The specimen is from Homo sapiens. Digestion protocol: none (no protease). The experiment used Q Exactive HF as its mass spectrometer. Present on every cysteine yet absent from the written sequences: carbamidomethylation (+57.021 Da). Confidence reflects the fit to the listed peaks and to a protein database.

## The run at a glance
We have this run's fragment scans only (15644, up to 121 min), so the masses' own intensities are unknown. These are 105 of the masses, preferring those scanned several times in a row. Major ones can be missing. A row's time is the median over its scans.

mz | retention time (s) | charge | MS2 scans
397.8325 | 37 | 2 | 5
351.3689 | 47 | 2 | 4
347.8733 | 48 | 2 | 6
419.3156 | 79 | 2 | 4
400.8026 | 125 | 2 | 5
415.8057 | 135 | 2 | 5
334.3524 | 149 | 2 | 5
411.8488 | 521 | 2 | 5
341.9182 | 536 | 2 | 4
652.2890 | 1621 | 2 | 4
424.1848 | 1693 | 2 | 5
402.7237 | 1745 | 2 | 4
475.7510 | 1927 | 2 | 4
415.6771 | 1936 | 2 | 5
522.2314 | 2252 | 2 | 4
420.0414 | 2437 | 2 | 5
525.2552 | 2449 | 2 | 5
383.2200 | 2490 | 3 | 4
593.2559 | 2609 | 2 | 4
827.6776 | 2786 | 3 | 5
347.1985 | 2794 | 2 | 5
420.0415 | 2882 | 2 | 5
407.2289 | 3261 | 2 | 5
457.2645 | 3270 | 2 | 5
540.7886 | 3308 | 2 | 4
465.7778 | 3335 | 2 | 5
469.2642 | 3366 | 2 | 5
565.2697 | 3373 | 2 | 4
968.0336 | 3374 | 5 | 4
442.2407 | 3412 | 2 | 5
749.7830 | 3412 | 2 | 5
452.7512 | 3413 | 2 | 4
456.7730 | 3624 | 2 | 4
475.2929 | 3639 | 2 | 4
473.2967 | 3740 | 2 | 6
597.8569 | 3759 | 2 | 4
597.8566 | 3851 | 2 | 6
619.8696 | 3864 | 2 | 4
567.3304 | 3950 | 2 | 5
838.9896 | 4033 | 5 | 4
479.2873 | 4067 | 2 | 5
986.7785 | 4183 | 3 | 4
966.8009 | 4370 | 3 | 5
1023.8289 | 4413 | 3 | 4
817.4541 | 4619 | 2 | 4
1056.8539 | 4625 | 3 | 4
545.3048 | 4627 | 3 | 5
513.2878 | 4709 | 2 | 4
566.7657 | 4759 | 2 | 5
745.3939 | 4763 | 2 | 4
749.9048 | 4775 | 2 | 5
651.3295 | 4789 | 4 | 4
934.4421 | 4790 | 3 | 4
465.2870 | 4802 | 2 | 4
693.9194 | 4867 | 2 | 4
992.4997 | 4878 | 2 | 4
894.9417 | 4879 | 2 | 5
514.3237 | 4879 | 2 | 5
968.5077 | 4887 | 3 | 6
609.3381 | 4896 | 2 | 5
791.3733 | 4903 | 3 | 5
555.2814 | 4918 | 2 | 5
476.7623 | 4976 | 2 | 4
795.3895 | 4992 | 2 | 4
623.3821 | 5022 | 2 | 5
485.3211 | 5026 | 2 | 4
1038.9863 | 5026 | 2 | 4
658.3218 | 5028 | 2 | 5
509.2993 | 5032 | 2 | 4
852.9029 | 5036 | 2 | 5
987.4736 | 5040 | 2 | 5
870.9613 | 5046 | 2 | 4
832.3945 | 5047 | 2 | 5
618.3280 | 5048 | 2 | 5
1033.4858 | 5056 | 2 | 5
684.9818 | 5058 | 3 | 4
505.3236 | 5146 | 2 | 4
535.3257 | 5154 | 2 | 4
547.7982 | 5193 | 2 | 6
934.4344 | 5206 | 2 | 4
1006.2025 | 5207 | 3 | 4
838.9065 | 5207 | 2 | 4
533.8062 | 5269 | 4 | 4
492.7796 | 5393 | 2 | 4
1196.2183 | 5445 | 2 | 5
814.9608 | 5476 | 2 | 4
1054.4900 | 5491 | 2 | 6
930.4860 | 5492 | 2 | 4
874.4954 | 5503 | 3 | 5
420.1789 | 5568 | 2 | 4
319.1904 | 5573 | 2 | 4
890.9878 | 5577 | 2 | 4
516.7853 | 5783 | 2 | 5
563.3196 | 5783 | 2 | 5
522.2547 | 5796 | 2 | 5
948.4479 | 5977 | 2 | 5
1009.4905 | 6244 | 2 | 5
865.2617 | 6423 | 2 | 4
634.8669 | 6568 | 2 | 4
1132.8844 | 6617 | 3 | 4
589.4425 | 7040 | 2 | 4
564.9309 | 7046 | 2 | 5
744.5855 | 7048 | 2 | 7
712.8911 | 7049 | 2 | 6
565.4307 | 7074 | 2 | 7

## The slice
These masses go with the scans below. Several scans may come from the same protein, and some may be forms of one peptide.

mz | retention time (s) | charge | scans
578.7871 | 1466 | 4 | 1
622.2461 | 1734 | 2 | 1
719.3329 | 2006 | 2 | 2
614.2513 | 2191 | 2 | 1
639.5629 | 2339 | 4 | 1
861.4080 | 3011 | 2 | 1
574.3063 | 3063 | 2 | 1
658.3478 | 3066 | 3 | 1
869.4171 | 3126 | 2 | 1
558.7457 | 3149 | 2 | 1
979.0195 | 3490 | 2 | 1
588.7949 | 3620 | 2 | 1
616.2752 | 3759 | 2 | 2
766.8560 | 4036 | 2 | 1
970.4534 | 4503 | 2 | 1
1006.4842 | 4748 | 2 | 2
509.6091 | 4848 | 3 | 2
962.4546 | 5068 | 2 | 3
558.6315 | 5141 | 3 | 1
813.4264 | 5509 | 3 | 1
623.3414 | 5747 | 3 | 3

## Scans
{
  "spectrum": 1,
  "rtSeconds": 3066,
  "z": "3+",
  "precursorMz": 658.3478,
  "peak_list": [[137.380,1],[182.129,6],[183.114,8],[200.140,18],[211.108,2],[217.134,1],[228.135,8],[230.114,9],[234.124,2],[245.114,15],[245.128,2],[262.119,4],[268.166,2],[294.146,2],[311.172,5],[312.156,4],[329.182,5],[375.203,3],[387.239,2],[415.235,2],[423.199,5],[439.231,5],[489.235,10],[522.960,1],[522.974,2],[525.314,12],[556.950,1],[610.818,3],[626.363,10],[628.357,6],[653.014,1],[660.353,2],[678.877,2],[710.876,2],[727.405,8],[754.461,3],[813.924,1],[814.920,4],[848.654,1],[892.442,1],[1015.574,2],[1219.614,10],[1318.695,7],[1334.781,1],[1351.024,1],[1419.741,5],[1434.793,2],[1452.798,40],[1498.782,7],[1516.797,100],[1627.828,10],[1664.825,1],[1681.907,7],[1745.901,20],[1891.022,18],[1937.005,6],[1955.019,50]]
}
Match: QVTQPTVGM[+15.9949]NFKTPRGPV
Chance of being right: 99%
Close rivals: -
From: Small ribosomal subunit protein eS17 (RPS17, P08708)
Marked peaks: y5 = 525.314, y6 = 626.363, y7 = 754.461, y9 = 1015.574, y12 = 1318.695, y13 = 1419.741, y14 = 1516.797, y16 = 1745.901, b2 = 228.135, b3 = 329.182, y14-64 = 1452.798, y14-18 = 1498.782, y15-17 = 1627.828, y15-18^2+ = 813.924, y16-64 = 1681.907, b2-17 = 211.108, b3-18 = 311.172, b3-17 = 312.156, b4-18 = 439.231, a2 = 200.140, internal TQ = 230.114, internal NF-28 = 234.124, internal NF = 262.119

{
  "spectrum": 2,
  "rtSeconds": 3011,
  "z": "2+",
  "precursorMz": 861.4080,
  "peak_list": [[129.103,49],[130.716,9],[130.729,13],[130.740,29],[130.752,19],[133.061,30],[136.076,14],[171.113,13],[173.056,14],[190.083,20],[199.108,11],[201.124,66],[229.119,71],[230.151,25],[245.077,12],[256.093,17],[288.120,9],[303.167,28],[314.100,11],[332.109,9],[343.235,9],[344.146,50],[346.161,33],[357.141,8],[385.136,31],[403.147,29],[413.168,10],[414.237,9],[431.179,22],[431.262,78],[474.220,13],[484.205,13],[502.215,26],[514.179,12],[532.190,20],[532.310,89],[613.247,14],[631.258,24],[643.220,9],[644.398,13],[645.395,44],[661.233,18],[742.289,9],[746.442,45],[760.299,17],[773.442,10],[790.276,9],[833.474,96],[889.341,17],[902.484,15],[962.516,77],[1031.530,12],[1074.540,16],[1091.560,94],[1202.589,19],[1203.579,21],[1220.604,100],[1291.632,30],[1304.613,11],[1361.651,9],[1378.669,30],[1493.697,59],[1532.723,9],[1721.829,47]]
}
Match: VEDSAEEESTLTKLGN
Chance of being right: 99%
Close rivals: -
From: Hypoxia up-regulated protein 1 (HYOU1, Q9Y4L1)
Marked peaks: y1 = 133.061, y2 = 190.083, y3 = 303.167, y4 = 431.262, y5 = 532.310, y6 = 645.395, y7 = 746.442, y8 = 833.474, y9 = 962.516, y10 = 1091.560, y11 = 1220.604, y12 = 1291.632, y13 = 1378.669, y14 = 1493.697, b2 = 229.119, b3 = 344.146, b4 = 431.179, b5 = 502.215, b6 = 631.258, b7 = 760.299, b8 = 889.341, b14 = 1532.723, y2-17 = 173.056, y4-17 = 414.237, y10-17 = 1074.540, y11-18 = 1202.589, y11-17 = 1203.579, y13-17 = 1361.651, b4-18 = 413.168, b5-18 = 484.205, b6-18 = 613.247, b7-18 = 742.289, a2 = 201.124, a5 = 474.220, internal LG = 171.113, internal TK = 230.151, internal ED = 245.077, internal SAE = 288.120, internal EDS-18 = 314.100, internal EDS = 332.109, internal LTK = 343.235, internal EDSA = 403.147

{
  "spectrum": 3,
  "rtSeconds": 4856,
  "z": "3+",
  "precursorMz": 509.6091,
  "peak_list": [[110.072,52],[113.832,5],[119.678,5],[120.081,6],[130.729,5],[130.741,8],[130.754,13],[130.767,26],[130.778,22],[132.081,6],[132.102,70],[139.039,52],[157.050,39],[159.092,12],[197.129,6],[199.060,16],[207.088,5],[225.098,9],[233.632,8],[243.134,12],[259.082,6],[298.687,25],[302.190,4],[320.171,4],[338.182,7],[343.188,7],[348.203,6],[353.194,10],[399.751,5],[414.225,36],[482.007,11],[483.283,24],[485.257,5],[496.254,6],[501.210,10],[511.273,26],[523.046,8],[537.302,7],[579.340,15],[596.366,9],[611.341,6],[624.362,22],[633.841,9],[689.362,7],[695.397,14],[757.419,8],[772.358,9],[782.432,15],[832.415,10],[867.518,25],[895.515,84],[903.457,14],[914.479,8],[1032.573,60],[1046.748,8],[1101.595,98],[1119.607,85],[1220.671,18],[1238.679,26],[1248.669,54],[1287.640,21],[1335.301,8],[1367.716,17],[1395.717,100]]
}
Match: WRAPIASIHSFEL
Chance of being right: 98%
Close rivals: -
From: Protein AF1q (MLLT11, Q13015)
Marked peaks: y1 = 132.102, y7 = 832.415, y8 = 903.457, b2 = 343.188, b3 = 414.225, b4 = 511.273, b5 = 624.362, b6 = 695.397, b6^2+ = 348.203, b7 = 782.432, b8 = 895.515, b9 = 1032.573, b10 = 1119.607, b11^2+ = 633.841, b12 = 1395.717, y2-18 = 243.134, b10-18 = 1101.595, b11-18 = 1248.669, b12-18^2+ = 689.362, a4 = 483.283, a5 = 596.366, a8 = 867.518, a12 = 1367.716, internal HS-18 = 207.088, internal HS = 225.098, internal SIH-18 = 320.171, internal SIH = 338.182, internal HSFE = 501.210, immonium H = 110.072, immonium F = 120.081, immonium W = 159.092

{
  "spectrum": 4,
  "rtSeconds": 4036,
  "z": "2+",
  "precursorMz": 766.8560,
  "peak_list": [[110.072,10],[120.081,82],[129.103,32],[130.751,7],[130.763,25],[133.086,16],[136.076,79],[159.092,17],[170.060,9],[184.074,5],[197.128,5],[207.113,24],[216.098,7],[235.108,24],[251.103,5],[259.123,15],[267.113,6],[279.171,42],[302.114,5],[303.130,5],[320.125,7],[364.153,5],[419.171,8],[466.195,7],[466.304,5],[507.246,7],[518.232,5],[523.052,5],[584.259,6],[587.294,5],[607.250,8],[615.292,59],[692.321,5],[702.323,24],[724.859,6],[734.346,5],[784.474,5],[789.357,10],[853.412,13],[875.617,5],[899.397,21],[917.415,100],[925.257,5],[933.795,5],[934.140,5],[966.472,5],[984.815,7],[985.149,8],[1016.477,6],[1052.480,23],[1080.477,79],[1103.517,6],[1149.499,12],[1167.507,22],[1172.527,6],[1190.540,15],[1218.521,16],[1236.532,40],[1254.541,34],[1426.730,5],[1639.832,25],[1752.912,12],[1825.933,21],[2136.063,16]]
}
Match: M[+15.9949]RDPVSSQYSSFL
Chance of being right: 99%
Close rivals: -
From: Protein AF1q (MLLT11, Q13015)
Marked peaks: y2 = 279.171, b3 = 419.171, b5 = 615.292, b6 = 702.323, b7 = 789.357, b8 = 917.415, b9 = 1080.477, b10 = 1167.507, b10^2+ = 584.259, b11 = 1254.541, b8-64 = 853.412, b8-18 = 899.397, b9-64 = 1016.477, b10-64 = 1103.517, b10-18 = 1149.499, b11-64 = 1190.540, b11-18 = 1236.532, a5 = 587.294, a9 = 1052.480, internal PV = 197.128, internal SF-28 = 207.113, internal SQ = 216.098, internal SF = 235.108, internal YS = 251.103, internal SSQ = 303.130, internal SSQY = 466.195, immonium F = 120.081, immonium Y = 136.076

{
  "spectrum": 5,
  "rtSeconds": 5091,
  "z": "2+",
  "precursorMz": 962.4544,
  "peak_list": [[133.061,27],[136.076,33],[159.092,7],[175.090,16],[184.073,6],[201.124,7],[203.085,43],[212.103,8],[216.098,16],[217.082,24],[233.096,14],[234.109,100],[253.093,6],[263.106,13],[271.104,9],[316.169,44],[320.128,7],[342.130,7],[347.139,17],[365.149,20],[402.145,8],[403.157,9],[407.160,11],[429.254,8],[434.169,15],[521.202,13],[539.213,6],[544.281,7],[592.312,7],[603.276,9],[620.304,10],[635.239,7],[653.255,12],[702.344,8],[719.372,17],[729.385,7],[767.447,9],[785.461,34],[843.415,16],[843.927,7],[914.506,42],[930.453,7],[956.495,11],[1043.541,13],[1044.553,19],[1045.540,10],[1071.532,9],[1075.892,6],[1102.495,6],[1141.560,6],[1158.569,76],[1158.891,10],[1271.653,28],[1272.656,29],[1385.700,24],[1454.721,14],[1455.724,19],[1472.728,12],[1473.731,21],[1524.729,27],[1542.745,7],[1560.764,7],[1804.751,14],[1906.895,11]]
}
Match: AMIIDKLEEDINSSMTN
Chance of being right: 99%
Close rivals: -
From: Poly(rC)-binding protein 1 (PCBP1, Q15365)
Marked peaks: y1 = 133.061, y2 = 234.109, y3 = 365.149, y5 = 539.213, y6 = 653.255, b2 = 203.085, b3 = 316.169, b4 = 429.254, b5 = 544.281, b7 = 785.461, b8 = 914.506, b9 = 1043.541, b10 = 1158.569, b11 = 1271.653, b12 = 1385.700, b13 = 1472.728, y2-18 = 216.098, y2-17 = 217.082, y3-18 = 347.139, y4-18 = 434.169, y5-18 = 521.202, y6-18 = 635.239, b7-18 = 767.447, b13-18 = 1454.721, b14-17 = 1542.745, a2 = 175.090, internal MT = 233.096, internal SMT = 320.128, internal SSMT = 407.160, b11 iso1 = 1272.656, b13-18 iso1 = 1455.724, b13 iso1 = 1473.731

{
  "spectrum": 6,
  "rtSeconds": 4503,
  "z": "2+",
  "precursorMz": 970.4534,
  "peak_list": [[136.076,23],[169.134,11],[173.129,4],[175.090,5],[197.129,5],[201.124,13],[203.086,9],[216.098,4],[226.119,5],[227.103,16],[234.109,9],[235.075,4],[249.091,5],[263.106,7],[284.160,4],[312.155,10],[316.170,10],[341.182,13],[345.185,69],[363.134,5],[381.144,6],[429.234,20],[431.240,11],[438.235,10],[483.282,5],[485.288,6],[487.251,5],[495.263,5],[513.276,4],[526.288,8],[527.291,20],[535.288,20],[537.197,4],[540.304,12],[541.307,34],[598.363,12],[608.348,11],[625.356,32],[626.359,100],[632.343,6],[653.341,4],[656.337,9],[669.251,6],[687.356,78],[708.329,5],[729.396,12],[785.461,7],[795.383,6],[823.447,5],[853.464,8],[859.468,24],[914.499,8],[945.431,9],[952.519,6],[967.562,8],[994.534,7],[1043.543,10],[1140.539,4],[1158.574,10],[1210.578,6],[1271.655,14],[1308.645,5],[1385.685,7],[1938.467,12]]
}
Compared with scan 5, the neutral mass is about 16.00 Da heavier. Shared peaks include scan 5's b3, b7, b8, b9, b10, b11, b12 and y2. Shifted by that mass: scan 5's y3 to 381.144, y6 to 669.251.
Match: AMIIDKLEEDINSSM[+15.9949]TN
Chance of being right: 90%
Close rivals: -
From: Poly(rC)-binding protein 1 (PCBP1, Q15365)
Marked peaks: y2 = 234.109, y3 = 381.144, y6 = 669.251, b2 = 203.086, b3 = 316.170, b7 = 785.461, b8 = 914.499, b9 = 1043.543, b10 = 1158.574, b11 = 1271.655, b12 = 1385.685, y2-18 = 216.098, y3-18 = 363.134, y5-18 = 537.197, b9-18^2+ = 513.276, a2 = 175.090

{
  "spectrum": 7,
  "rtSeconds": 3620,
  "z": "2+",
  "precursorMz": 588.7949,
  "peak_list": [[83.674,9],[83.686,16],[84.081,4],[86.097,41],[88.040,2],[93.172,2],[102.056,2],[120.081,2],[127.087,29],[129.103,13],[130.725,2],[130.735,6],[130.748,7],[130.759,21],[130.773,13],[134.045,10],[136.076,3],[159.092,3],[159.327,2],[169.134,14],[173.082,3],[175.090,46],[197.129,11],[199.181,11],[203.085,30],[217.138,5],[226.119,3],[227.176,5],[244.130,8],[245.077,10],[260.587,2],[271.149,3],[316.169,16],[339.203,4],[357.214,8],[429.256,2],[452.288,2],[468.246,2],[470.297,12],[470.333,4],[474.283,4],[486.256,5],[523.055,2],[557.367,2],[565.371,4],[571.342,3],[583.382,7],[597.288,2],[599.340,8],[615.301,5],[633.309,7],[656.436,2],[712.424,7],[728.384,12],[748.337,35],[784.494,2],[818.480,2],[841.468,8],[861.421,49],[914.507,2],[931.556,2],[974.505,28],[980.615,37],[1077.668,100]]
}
Compared with scan 5, this peptide measures about 747.32 Da lighter. Shared peaks include that scan's b2, b3, b4 and b8.
Match: AMIIDKLEED
Chance of being right: 99%
Close rivals: -
From: Poly(rC)-binding protein 1 (PCBP1, Q15365) (or a close relative)
Marked peaks: y1 = 134.045, y5 = 633.309, y6 = 748.337, y7 = 861.421, y8 = 974.505, b2 = 203.085, b3 = 316.169, b4 = 429.256, b8 = 914.507, y2-18 = 245.077, y5-18 = 615.301, a2 = 175.090, internal IDK = 357.214, internal IIDK = 470.297, internal DKLE = 486.256, immonium K-17 = 84.081, immonium L/I = 86.097, immonium D = 88.040, immonium E = 102.056

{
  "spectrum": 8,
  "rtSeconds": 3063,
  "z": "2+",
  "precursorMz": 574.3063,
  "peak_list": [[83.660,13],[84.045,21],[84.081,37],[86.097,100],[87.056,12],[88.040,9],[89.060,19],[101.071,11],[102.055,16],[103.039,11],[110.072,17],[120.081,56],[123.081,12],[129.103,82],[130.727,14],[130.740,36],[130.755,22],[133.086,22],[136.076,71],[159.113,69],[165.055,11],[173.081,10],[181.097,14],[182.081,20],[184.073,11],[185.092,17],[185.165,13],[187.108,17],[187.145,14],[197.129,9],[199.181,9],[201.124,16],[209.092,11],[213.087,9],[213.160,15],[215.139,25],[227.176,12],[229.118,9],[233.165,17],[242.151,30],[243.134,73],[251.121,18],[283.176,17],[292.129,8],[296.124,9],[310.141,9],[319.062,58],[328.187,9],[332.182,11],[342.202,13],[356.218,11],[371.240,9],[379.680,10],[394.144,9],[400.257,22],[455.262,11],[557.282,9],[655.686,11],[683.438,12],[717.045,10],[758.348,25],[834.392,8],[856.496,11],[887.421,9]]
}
Match: not identified

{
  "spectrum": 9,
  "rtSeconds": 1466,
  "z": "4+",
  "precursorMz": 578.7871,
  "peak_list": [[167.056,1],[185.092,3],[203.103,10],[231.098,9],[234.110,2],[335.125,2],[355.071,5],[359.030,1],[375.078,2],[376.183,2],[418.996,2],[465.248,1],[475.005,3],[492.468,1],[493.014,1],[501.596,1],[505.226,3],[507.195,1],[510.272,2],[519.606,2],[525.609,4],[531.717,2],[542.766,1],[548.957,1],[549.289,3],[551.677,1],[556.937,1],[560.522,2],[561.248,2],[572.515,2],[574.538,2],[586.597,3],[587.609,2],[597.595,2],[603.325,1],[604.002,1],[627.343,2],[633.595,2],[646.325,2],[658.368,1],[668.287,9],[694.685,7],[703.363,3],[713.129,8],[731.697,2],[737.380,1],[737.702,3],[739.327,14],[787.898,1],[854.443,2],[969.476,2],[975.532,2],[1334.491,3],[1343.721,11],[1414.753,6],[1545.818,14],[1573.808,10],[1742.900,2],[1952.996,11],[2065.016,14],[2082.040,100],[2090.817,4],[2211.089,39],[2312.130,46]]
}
Match: TEEFERSKRKNPAAYENDK
Chance of being right: 99%
Close rivals: -
From: Cytochrome b-c1 complex subunit 8 (UQCRQ, O14949)
Marked peaks: y3 = 376.183, y4 = 505.226, y5 = 668.287, y6 = 739.327, y16 = 1952.996, y17 = 2082.040, y17^3+ = 694.685, y18 = 2211.089, y18^3+ = 737.702, b2 = 231.098, b11^2+ = 703.363, b12^3+ = 501.596, b13 = 1573.808, b14^3+ = 548.957, b16^3+ = 646.325, y17-17 = 2065.016, a2 = 203.103, a13 = 1545.818, p-17^4+ = 574.538, p = 2312.130

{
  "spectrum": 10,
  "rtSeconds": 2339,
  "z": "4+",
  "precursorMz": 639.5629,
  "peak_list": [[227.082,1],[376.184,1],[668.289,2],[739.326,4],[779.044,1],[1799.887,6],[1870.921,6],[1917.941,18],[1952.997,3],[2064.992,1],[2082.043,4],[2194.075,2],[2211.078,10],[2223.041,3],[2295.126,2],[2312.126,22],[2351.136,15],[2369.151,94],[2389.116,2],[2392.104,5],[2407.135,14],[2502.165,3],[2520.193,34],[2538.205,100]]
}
Compared with scan 9, the neutral mass is about 243.10 Da heavier. Recurring here: that scan's y3, y5, y6, y16, y17 and y18.
Match: WGTEEFERSKRKNPAAYENDK
Chance of being right: 90%
Close rivals: -
From: Cytochrome b-c1 complex subunit 8 (UQCRQ, O14949)
Marked peaks: y3 = 376.184, y5 = 668.289, y6 = 739.326, y16 = 1952.997, y17 = 2082.043, y18 = 2211.078, y19 = 2312.126, y20 = 2369.151, y20-18 = 2351.136, b15-17 = 1799.887, b16-17 = 1870.921, b20-17 = 2392.104

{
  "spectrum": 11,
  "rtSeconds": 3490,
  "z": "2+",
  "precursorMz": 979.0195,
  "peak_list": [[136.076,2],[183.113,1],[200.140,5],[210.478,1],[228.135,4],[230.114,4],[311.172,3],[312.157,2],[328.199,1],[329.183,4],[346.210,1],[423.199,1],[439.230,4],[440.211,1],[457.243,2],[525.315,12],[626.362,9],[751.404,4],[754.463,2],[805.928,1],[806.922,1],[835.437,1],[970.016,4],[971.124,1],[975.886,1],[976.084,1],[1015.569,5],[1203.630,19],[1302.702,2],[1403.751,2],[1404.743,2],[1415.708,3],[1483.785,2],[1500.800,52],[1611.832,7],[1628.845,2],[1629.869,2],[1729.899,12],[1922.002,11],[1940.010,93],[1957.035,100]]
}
Relative to scan 1, the neutral mass is about 16.00 Da lighter. Recurring here: that scan's b2, b3, y5, y6, y7 and y9. Shifted by that mass: that scan's y12 to 1302.702, y13 to 1403.751, y14 to 1500.800, y16 to 1729.899.
Match: QVTQPTVGMNFKTPRGPV
Chance of being right: 99%
Close rivals: -
From: Small ribosomal subunit protein eS17 (RPS17, P08708)
Marked peaks: y5 = 525.315, y6 = 626.362, y7 = 754.463, y9 = 1015.569, y11 = 1203.630, y12 = 1302.702, y13 = 1403.751, y14 = 1500.800, y15 = 1628.845, y16 = 1729.899, b2 = 228.135, b3 = 329.183, b4 = 457.243, y14-17 = 1483.785, y15-17 = 1611.832, y15-18^2+ = 805.928, b3-18 = 311.172, b3-17 = 312.157, b4-18 = 439.230, b4-17 = 440.211, b13-17 = 1415.708, a2 = 200.140, p-18^2+ = 970.016, p = 1957.035, internal TQ = 230.114, y13 iso1 = 1404.743

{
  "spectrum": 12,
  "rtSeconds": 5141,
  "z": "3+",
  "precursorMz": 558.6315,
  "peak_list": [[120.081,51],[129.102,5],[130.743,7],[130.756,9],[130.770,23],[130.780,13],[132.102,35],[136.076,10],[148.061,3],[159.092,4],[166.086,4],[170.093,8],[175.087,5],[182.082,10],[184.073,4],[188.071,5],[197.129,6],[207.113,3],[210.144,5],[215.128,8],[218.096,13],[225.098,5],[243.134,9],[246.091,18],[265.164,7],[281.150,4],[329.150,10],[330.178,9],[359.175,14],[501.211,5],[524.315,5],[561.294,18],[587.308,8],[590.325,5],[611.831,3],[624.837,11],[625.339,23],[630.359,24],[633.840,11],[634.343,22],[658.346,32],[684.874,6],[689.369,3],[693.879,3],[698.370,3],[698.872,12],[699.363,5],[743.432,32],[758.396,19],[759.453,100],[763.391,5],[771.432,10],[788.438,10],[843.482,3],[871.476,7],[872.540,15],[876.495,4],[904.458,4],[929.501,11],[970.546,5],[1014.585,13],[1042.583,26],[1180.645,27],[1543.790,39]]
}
Compared with scan 3, the neutral mass is about 147.07 Da heavier. The peaks in common include scan 3's y1. Moved by the same mass: scan 3's b3 to 561.294 (b4 here), b4 to 658.346 (b5 here), b5 to 771.432 (b6 here), b7 to 929.501 (b8 here), b8 to 1042.583 (b9 here).
Match: FWRAPIASIHSFEL
Chance of being right: 99%
Close rivals: -
From: Protein AF1q (MLLT11, Q13015)
Marked peaks: y1 = 132.102, b4 = 561.294, b4^2+ = 281.150, b5 = 658.346, b6 = 771.432, b8 = 929.501, b9 = 1042.583, b10^2+ = 590.325, b11^2+ = 633.840, y2-18 = 243.134, b11-18^2+ = 624.837, b12-18^2+ = 698.370, a6 = 743.432, a9 = 1014.585, internal HSFE = 501.211, immonium F = 120.081, immonium W = 159.092

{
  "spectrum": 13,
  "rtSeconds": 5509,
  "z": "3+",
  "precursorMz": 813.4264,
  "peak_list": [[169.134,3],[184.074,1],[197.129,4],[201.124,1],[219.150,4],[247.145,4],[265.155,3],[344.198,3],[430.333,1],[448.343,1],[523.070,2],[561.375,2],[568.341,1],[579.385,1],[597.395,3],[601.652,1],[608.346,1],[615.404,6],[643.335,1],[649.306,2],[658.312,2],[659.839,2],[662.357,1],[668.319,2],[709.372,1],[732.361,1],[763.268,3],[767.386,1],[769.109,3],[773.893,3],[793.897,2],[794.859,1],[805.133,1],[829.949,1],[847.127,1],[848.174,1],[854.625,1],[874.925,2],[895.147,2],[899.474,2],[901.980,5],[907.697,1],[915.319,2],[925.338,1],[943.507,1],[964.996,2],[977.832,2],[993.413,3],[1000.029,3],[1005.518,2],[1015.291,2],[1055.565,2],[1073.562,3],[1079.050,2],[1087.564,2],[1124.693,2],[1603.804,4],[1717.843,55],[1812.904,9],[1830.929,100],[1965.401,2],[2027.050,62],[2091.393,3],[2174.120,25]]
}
Match: [+42.0106]-MHQQKRQPELVEGNLPVFVF
Chance of being right: 90%
Close rivals: -
From: Motile sperm domain-containing protein 1 (MOSPD1, Q9UJG1)
Marked peaks: y2 = 265.155, y5 = 608.346, b10^2+ = 659.839, b11^2+ = 709.372, b12^2+ = 773.893, b13 = 1603.804, b14 = 1717.843, b15 = 1830.929, b17 = 2027.050, b18 = 2174.120, b18^2+ = 1087.564, y2-18 = 247.145, b13-17^2+ = 793.897, b15-18 = 1812.904, b17-17^2+ = 1005.518, b18-17^2+ = 1079.050, internal PV-28 = 169.134, internal PV = 197.129, internal PVF = 344.198

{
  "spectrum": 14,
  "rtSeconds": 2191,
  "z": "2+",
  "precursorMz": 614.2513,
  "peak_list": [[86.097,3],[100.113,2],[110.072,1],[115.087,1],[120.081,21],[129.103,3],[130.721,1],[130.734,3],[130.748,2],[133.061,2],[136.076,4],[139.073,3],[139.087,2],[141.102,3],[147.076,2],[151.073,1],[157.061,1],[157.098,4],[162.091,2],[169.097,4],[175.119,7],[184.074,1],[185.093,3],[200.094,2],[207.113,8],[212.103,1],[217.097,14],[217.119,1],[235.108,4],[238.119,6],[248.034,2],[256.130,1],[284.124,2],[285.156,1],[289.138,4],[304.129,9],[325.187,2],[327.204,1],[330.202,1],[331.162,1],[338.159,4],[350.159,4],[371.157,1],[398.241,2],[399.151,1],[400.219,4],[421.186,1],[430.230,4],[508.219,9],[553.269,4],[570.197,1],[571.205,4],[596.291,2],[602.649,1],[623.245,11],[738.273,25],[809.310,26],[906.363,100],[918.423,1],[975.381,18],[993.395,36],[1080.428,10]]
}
Match: FSSPADDSMDR
Chance of being right: 99%
Close rivals: -
From: Hsp70-binding protein 1 (HSPBP1, Q9NZL4)
Marked peaks: y1 = 175.119, y3 = 421.186, y4 = 508.219, y5 = 623.245, y6 = 738.273, y7 = 809.310, y8 = 906.363, y9 = 993.395, y10 = 1080.428, b2 = 235.108, y9-18 = 975.381, b2-18 = 217.097, b3-18 = 304.129, a2 = 207.113, internal PA-28 = 141.102, internal SP-28 = 157.098, internal PA = 169.097, internal SP = 185.093, internal SPA-18 = 238.119, internal SPA = 256.130, internal PAD = 284.124, internal SPAD = 371.157, internal PADD = 399.151, immonium F = 120.081

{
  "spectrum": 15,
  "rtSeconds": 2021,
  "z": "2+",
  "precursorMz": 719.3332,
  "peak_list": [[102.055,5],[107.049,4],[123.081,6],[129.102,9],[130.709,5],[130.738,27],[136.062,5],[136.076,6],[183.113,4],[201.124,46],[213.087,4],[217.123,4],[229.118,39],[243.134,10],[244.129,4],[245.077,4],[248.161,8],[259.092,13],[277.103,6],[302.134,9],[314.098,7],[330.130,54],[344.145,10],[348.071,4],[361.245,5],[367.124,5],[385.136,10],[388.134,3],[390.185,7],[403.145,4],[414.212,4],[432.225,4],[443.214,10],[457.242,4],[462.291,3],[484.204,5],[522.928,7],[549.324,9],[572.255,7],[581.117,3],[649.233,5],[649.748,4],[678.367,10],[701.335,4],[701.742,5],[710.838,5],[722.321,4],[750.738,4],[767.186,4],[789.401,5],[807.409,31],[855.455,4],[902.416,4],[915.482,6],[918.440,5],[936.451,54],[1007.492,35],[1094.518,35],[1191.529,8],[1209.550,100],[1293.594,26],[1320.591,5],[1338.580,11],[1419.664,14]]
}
Against scan 2, this peptide measures about 284.15 Da lighter. Shared peaks include scan 2's b2 and b3. Shifted by that mass: scan 2's y5 to 248.161 (y2 here), y6 to 361.245 (y3 here), y7 to 462.291 (y4 here), y8 to 549.324 (y5 here), y9 to 678.367 (y6 here).
Match: VEDSAEEESTLTK
Chance of being right: 99%
Close rivals: -
From: Hypoxia up-regulated protein 1 (HYOU1, Q9Y4L1)
Marked peaks: y2 = 248.161, y3 = 361.245, y4 = 462.291, y5 = 549.324, y6 = 678.367, y7 = 807.409, y8 = 936.451, y9 = 1007.492, y10 = 1094.518, y11 = 1209.550, y12 = 1338.580, b2 = 229.118, b3 = 344.145, y1-18 = 129.102, y7-18 = 789.401, y8-18 = 918.440, y11-18 = 1191.529, y12-18 = 1320.591, b5-18 = 484.204, a2 = 201.124, internal ED = 245.077, internal EE = 259.092, internal AEE = 330.130, internal EEE = 388.134, internal EDSA = 403.145, immonium E = 102.055

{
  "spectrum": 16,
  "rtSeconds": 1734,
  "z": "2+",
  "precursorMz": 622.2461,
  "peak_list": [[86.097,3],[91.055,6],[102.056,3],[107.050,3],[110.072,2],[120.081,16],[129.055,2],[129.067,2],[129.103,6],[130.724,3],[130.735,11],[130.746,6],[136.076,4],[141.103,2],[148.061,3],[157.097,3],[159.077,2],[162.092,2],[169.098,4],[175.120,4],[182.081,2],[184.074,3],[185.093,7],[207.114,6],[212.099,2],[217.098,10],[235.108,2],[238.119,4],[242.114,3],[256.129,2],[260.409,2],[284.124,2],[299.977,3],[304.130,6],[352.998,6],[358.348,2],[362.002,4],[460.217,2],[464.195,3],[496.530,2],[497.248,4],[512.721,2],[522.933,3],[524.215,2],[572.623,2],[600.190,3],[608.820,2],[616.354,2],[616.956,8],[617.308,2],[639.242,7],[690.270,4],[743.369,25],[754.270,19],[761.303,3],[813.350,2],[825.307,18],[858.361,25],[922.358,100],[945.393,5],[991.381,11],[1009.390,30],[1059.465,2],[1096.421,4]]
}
Relative to scan 14, this peptide measures about 15.99 Da heavier. Recurring here: scan 14's b2 and y1. Moved by the same mass: that scan's y4 to 524.215, y5 to 639.242, y6 to 754.270, y7 to 825.307, y8 to 922.358.
Match: FSSPADDSM[+15.9949]DR
Chance of being right: 99%
Close rivals: -
From: Hsp70-binding protein 1 (HSPBP1, Q9NZL4)
Marked peaks: y1 = 175.120, y4 = 524.215, y5 = 639.242, y6 = 754.270, y7 = 825.307, y8 = 922.358, y9 = 1009.390, y10 = 1096.421, b2 = 235.108, y4-64 = 460.217, y6-64 = 690.270, y7-64 = 761.303, y8-64 = 858.361, y9-64 = 945.393, y9-18 = 991.381, b2-18 = 217.098, b3-18 = 304.130, a2 = 207.114, internal PA-28 = 141.103, internal SP-28 = 157.097, internal PA = 169.098, internal SP = 185.093, internal SPA-18 = 238.119, internal SPA = 256.129, internal PAD = 284.124, immonium F = 120.081

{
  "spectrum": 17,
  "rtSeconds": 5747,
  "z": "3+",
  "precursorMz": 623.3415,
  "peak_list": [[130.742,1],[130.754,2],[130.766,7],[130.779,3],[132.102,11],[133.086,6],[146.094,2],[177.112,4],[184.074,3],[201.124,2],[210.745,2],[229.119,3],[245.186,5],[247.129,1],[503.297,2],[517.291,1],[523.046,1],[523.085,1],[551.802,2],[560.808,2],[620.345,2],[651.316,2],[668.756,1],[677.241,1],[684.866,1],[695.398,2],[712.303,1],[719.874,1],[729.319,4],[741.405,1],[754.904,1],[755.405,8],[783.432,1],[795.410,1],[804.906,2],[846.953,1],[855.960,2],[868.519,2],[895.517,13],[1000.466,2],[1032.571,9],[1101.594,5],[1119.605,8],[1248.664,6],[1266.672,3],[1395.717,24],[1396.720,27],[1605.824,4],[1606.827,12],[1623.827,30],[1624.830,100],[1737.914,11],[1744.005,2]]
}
Against scan 3, this peptide measures about 341.20 Da heavier. Recurring here: scan 3's b6, b8, b9, b10, b12 and y1.
Match: WRAPIASIHSFELDLL
Chance of being right: 99%
Close rivals: -
From: Protein AF1q (MLLT11, Q13015)
Marked peaks: y1 = 132.102, y2 = 245.186, b6 = 695.398, b8 = 895.517, b9 = 1032.571, b10 = 1119.605, b11 = 1266.672, b12 = 1395.717, b13^2+ = 754.904, b14 = 1623.827, b10-18 = 1101.594, b11-18 = 1248.664, b14-18 = 1605.824, b12 iso1 = 1396.720

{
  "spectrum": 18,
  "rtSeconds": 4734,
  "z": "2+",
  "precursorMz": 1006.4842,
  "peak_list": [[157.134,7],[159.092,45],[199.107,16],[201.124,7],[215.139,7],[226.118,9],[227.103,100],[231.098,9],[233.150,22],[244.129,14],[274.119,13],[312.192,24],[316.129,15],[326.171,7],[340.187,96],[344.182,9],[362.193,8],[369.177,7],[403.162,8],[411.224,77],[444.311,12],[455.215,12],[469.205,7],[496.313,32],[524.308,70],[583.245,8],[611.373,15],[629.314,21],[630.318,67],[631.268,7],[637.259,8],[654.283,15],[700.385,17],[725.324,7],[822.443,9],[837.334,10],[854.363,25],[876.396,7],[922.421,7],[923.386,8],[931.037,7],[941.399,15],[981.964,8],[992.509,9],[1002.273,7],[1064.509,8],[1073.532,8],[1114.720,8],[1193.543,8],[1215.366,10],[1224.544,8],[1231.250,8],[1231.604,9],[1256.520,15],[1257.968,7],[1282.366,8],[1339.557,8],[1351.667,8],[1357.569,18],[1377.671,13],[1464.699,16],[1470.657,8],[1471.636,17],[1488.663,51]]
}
Match: ALPEIPQDQNAAESWETL
Chance of being right: 90%
Close rivals: -
From: Syntaxin-17 (STX17, P56962)
Marked peaks: y2 = 233.150, y3 = 362.193, y13 = 1488.663, b4 = 411.224, b5 = 524.308, b9 = 992.509, b13 = 1377.671, b14 = 1464.699, y2-18 = 215.139, y3-18 = 344.182, y13-18 = 1470.657, y13-17 = 1471.636, b12-17 = 1231.604, a2 = 157.134, a5 = 496.313, internal LPE = 340.187, internal ESW = 403.162, internal PQDQ = 469.205, internal PQDQN = 583.245, internal PQDQNA = 654.283, immonium W = 159.092

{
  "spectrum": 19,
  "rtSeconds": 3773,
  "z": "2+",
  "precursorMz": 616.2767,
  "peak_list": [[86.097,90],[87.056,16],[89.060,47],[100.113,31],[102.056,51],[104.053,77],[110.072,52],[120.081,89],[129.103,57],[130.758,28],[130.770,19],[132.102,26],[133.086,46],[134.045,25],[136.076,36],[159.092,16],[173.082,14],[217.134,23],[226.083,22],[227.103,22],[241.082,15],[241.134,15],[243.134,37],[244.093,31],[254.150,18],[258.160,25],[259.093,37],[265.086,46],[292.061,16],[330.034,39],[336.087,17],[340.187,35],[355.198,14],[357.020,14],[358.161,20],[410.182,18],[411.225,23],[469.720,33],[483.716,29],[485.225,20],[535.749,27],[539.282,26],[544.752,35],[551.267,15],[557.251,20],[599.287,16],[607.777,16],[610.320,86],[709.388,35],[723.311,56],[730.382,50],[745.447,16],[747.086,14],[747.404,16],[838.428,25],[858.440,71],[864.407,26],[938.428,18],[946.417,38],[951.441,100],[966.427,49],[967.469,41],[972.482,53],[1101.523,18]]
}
Match: PEIAQAVEEMD
Chance of being right: 99%
Close rivals: -
From: ATP-dependent RNA helicase DDX1 (DDX1, Q92499)
Marked peaks: y1 = 134.045, y2 = 265.086, b2 = 227.103, b3 = 340.187, b4 = 411.225, b5 = 539.282, b6 = 610.320, b7 = 709.388, b8 = 838.428, b9 = 967.469, internal VEE = 358.161, immonium L/I = 86.097, immonium E = 102.056, immonium M = 104.053

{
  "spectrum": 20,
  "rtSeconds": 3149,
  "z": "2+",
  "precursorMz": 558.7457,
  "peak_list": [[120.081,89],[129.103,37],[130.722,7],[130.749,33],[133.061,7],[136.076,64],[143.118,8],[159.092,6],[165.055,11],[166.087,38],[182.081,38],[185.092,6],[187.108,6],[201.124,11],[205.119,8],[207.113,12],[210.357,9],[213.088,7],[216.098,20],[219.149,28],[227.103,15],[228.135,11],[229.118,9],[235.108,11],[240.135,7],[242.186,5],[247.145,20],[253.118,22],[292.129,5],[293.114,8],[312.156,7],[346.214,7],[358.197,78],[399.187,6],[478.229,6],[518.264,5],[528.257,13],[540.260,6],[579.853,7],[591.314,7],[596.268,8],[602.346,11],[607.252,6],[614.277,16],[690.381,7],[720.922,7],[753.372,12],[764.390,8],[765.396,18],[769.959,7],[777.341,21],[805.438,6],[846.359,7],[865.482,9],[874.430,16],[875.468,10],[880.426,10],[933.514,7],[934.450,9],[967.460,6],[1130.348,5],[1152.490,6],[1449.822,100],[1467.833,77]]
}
Match: DPVSSQYSSF
Chance of being right: 99%
Close rivals: -
From: Protein AF1q (MLLT11, Q13015)
Marked peaks: y1 = 166.087, y2 = 253.118, b2 = 213.088, b3 = 312.156, b4 = 399.187, b6 = 614.277, b7 = 777.341, y2-18 = 235.108, b6-18 = 596.268, b8-18 = 846.359, a2 = 185.092, immonium F = 120.081, immonium Y = 136.076

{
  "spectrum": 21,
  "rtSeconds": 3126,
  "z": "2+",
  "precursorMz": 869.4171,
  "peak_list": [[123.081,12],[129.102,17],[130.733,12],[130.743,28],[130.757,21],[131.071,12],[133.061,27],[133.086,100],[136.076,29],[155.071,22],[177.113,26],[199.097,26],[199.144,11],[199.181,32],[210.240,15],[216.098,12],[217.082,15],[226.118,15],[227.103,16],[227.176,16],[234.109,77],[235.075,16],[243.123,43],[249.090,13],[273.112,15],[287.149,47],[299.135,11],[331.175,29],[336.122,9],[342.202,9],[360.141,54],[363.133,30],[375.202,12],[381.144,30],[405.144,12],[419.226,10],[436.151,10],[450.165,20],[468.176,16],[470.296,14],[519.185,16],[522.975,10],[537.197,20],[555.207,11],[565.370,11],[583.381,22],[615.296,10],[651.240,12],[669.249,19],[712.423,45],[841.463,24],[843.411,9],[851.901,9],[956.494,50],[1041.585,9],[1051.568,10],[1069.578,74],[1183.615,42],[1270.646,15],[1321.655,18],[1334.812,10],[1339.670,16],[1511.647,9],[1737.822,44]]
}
Compared with scan 6, this peptide measures about 202.07 Da lighter. The peaks in common include that scan's y2, y3 and y6. Moved by the same mass: scan 6's b7 to 583.381 (b5 here), b8 to 712.423 (b6 here), b9 to 841.463 (b7 here), b10 to 956.494 (b8 here), b11 to 1069.578 (b9 here).
Match: IIDKLEEDINSSM[+15.9949]TN
Chance of being right: 99%
Close rivals: -
From: Poly(rC)-binding protein 1 (PCBP1, Q15365)
Marked peaks: y1 = 133.061, y2 = 234.109, y3 = 381.144, y4 = 468.176, y5 = 555.207, y6 = 669.249, y13 = 1511.647, b2 = 227.176, b3 = 342.202, b4 = 470.296, b5 = 583.381, b6 = 712.423, b7 = 841.463, b8 = 956.494, b9 = 1069.578, b10 = 1183.615, b11 = 1270.646, y2-18 = 216.098, y2-17 = 217.082, y3-18 = 363.133, y4-18 = 450.165, y5-18 = 537.197, y6-18 = 651.240, b5-18 = 565.370, b9-18 = 1051.568, b12-18 = 1339.670, a2 = 199.181, a9 = 1041.585, p = 1737.822, internal SM[+15.9949] = 235.075, internal M[+15.9949]T = 249.090, internal SM[+15.9949]T = 336.122, internal NSSM[+15.9949] = 436.151

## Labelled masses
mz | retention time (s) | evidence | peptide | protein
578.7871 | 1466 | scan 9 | TEEFERSKRKNPAAYENDK | UQCRQ
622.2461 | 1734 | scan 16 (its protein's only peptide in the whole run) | FSSPADDSM[+15.9949]DR | HSPBP1 (rests on one peptide)
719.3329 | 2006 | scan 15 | VEDSAEEESTLTK | HYOU1
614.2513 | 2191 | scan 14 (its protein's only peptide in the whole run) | FSSPADDSMDR | HSPBP1 (rests on one peptide)
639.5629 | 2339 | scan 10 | WGTEEFERSKRKNPAAYENDK | UQCRQ
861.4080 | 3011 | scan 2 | VEDSAEEESTLTKLGN | HYOU1
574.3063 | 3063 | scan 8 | unknown | -
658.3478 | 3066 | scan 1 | QVTQPTVGM[+15.9949]NFKTPRGPV | RPS17
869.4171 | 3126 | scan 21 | IIDKLEEDINSSM[+15.9949]TN | PCBP1
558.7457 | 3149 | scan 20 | DPVSSQYSSF | MLLT11
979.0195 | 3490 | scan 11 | QVTQPTVGMNFKTPRGPV | RPS17
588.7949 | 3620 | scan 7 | AMIIDKLEED | PCBP1 (or a close relative)
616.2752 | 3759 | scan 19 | PEIAQAVEEMD | DDX1
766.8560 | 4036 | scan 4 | M[+15.9949]RDPVSSQYSSFL | MLLT11
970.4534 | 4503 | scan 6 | AMIIDKLEEDINSSM[+15.9949]TN | PCBP1
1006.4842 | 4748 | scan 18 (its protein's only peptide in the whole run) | ALPEIPQDQNAAESWETL | STX17 (rests on one peptide)
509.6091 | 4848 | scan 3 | WRAPIASIHSFEL | MLLT11
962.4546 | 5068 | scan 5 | AMIIDKLEEDINSSMTN | PCBP1
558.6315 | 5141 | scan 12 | FWRAPIASIHSFEL | MLLT11
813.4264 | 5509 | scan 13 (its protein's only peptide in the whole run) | [+42.0106]-MHQQKRQPELVEGNLPVFVF | MOSPD1 (rests on one peptide)
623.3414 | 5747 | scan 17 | WRAPIASIHSFELDLL | MLLT11

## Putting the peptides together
- Scans 2 and 15: 2 peptides of Hypoxia up-regulated protein 1 (HYOU1, Q9Y4L1). These scans cover residues 564-579 of its 999 residues.
- Scans 3, 4, 12, 17 and 20: 5 peptides of Protein AF1q (MLLT11, Q13015). These scans cover residues 1-13 and 74-90 of its 90 residues.
- Scans 5, 6, 7 and 21: 3 peptides of Poly(rC)-binding protein 1 (PCBP1, Q15365). These scans cover residues 73-89 of its 356 residues. 1 of the peptides could also come from a close relative.
- Scans 9 and 10: 2 peptides of Cytochrome b-c1 complex subunit 8 (UQCRQ, O14949). These scans cover residues 62-82 of its 82 residues.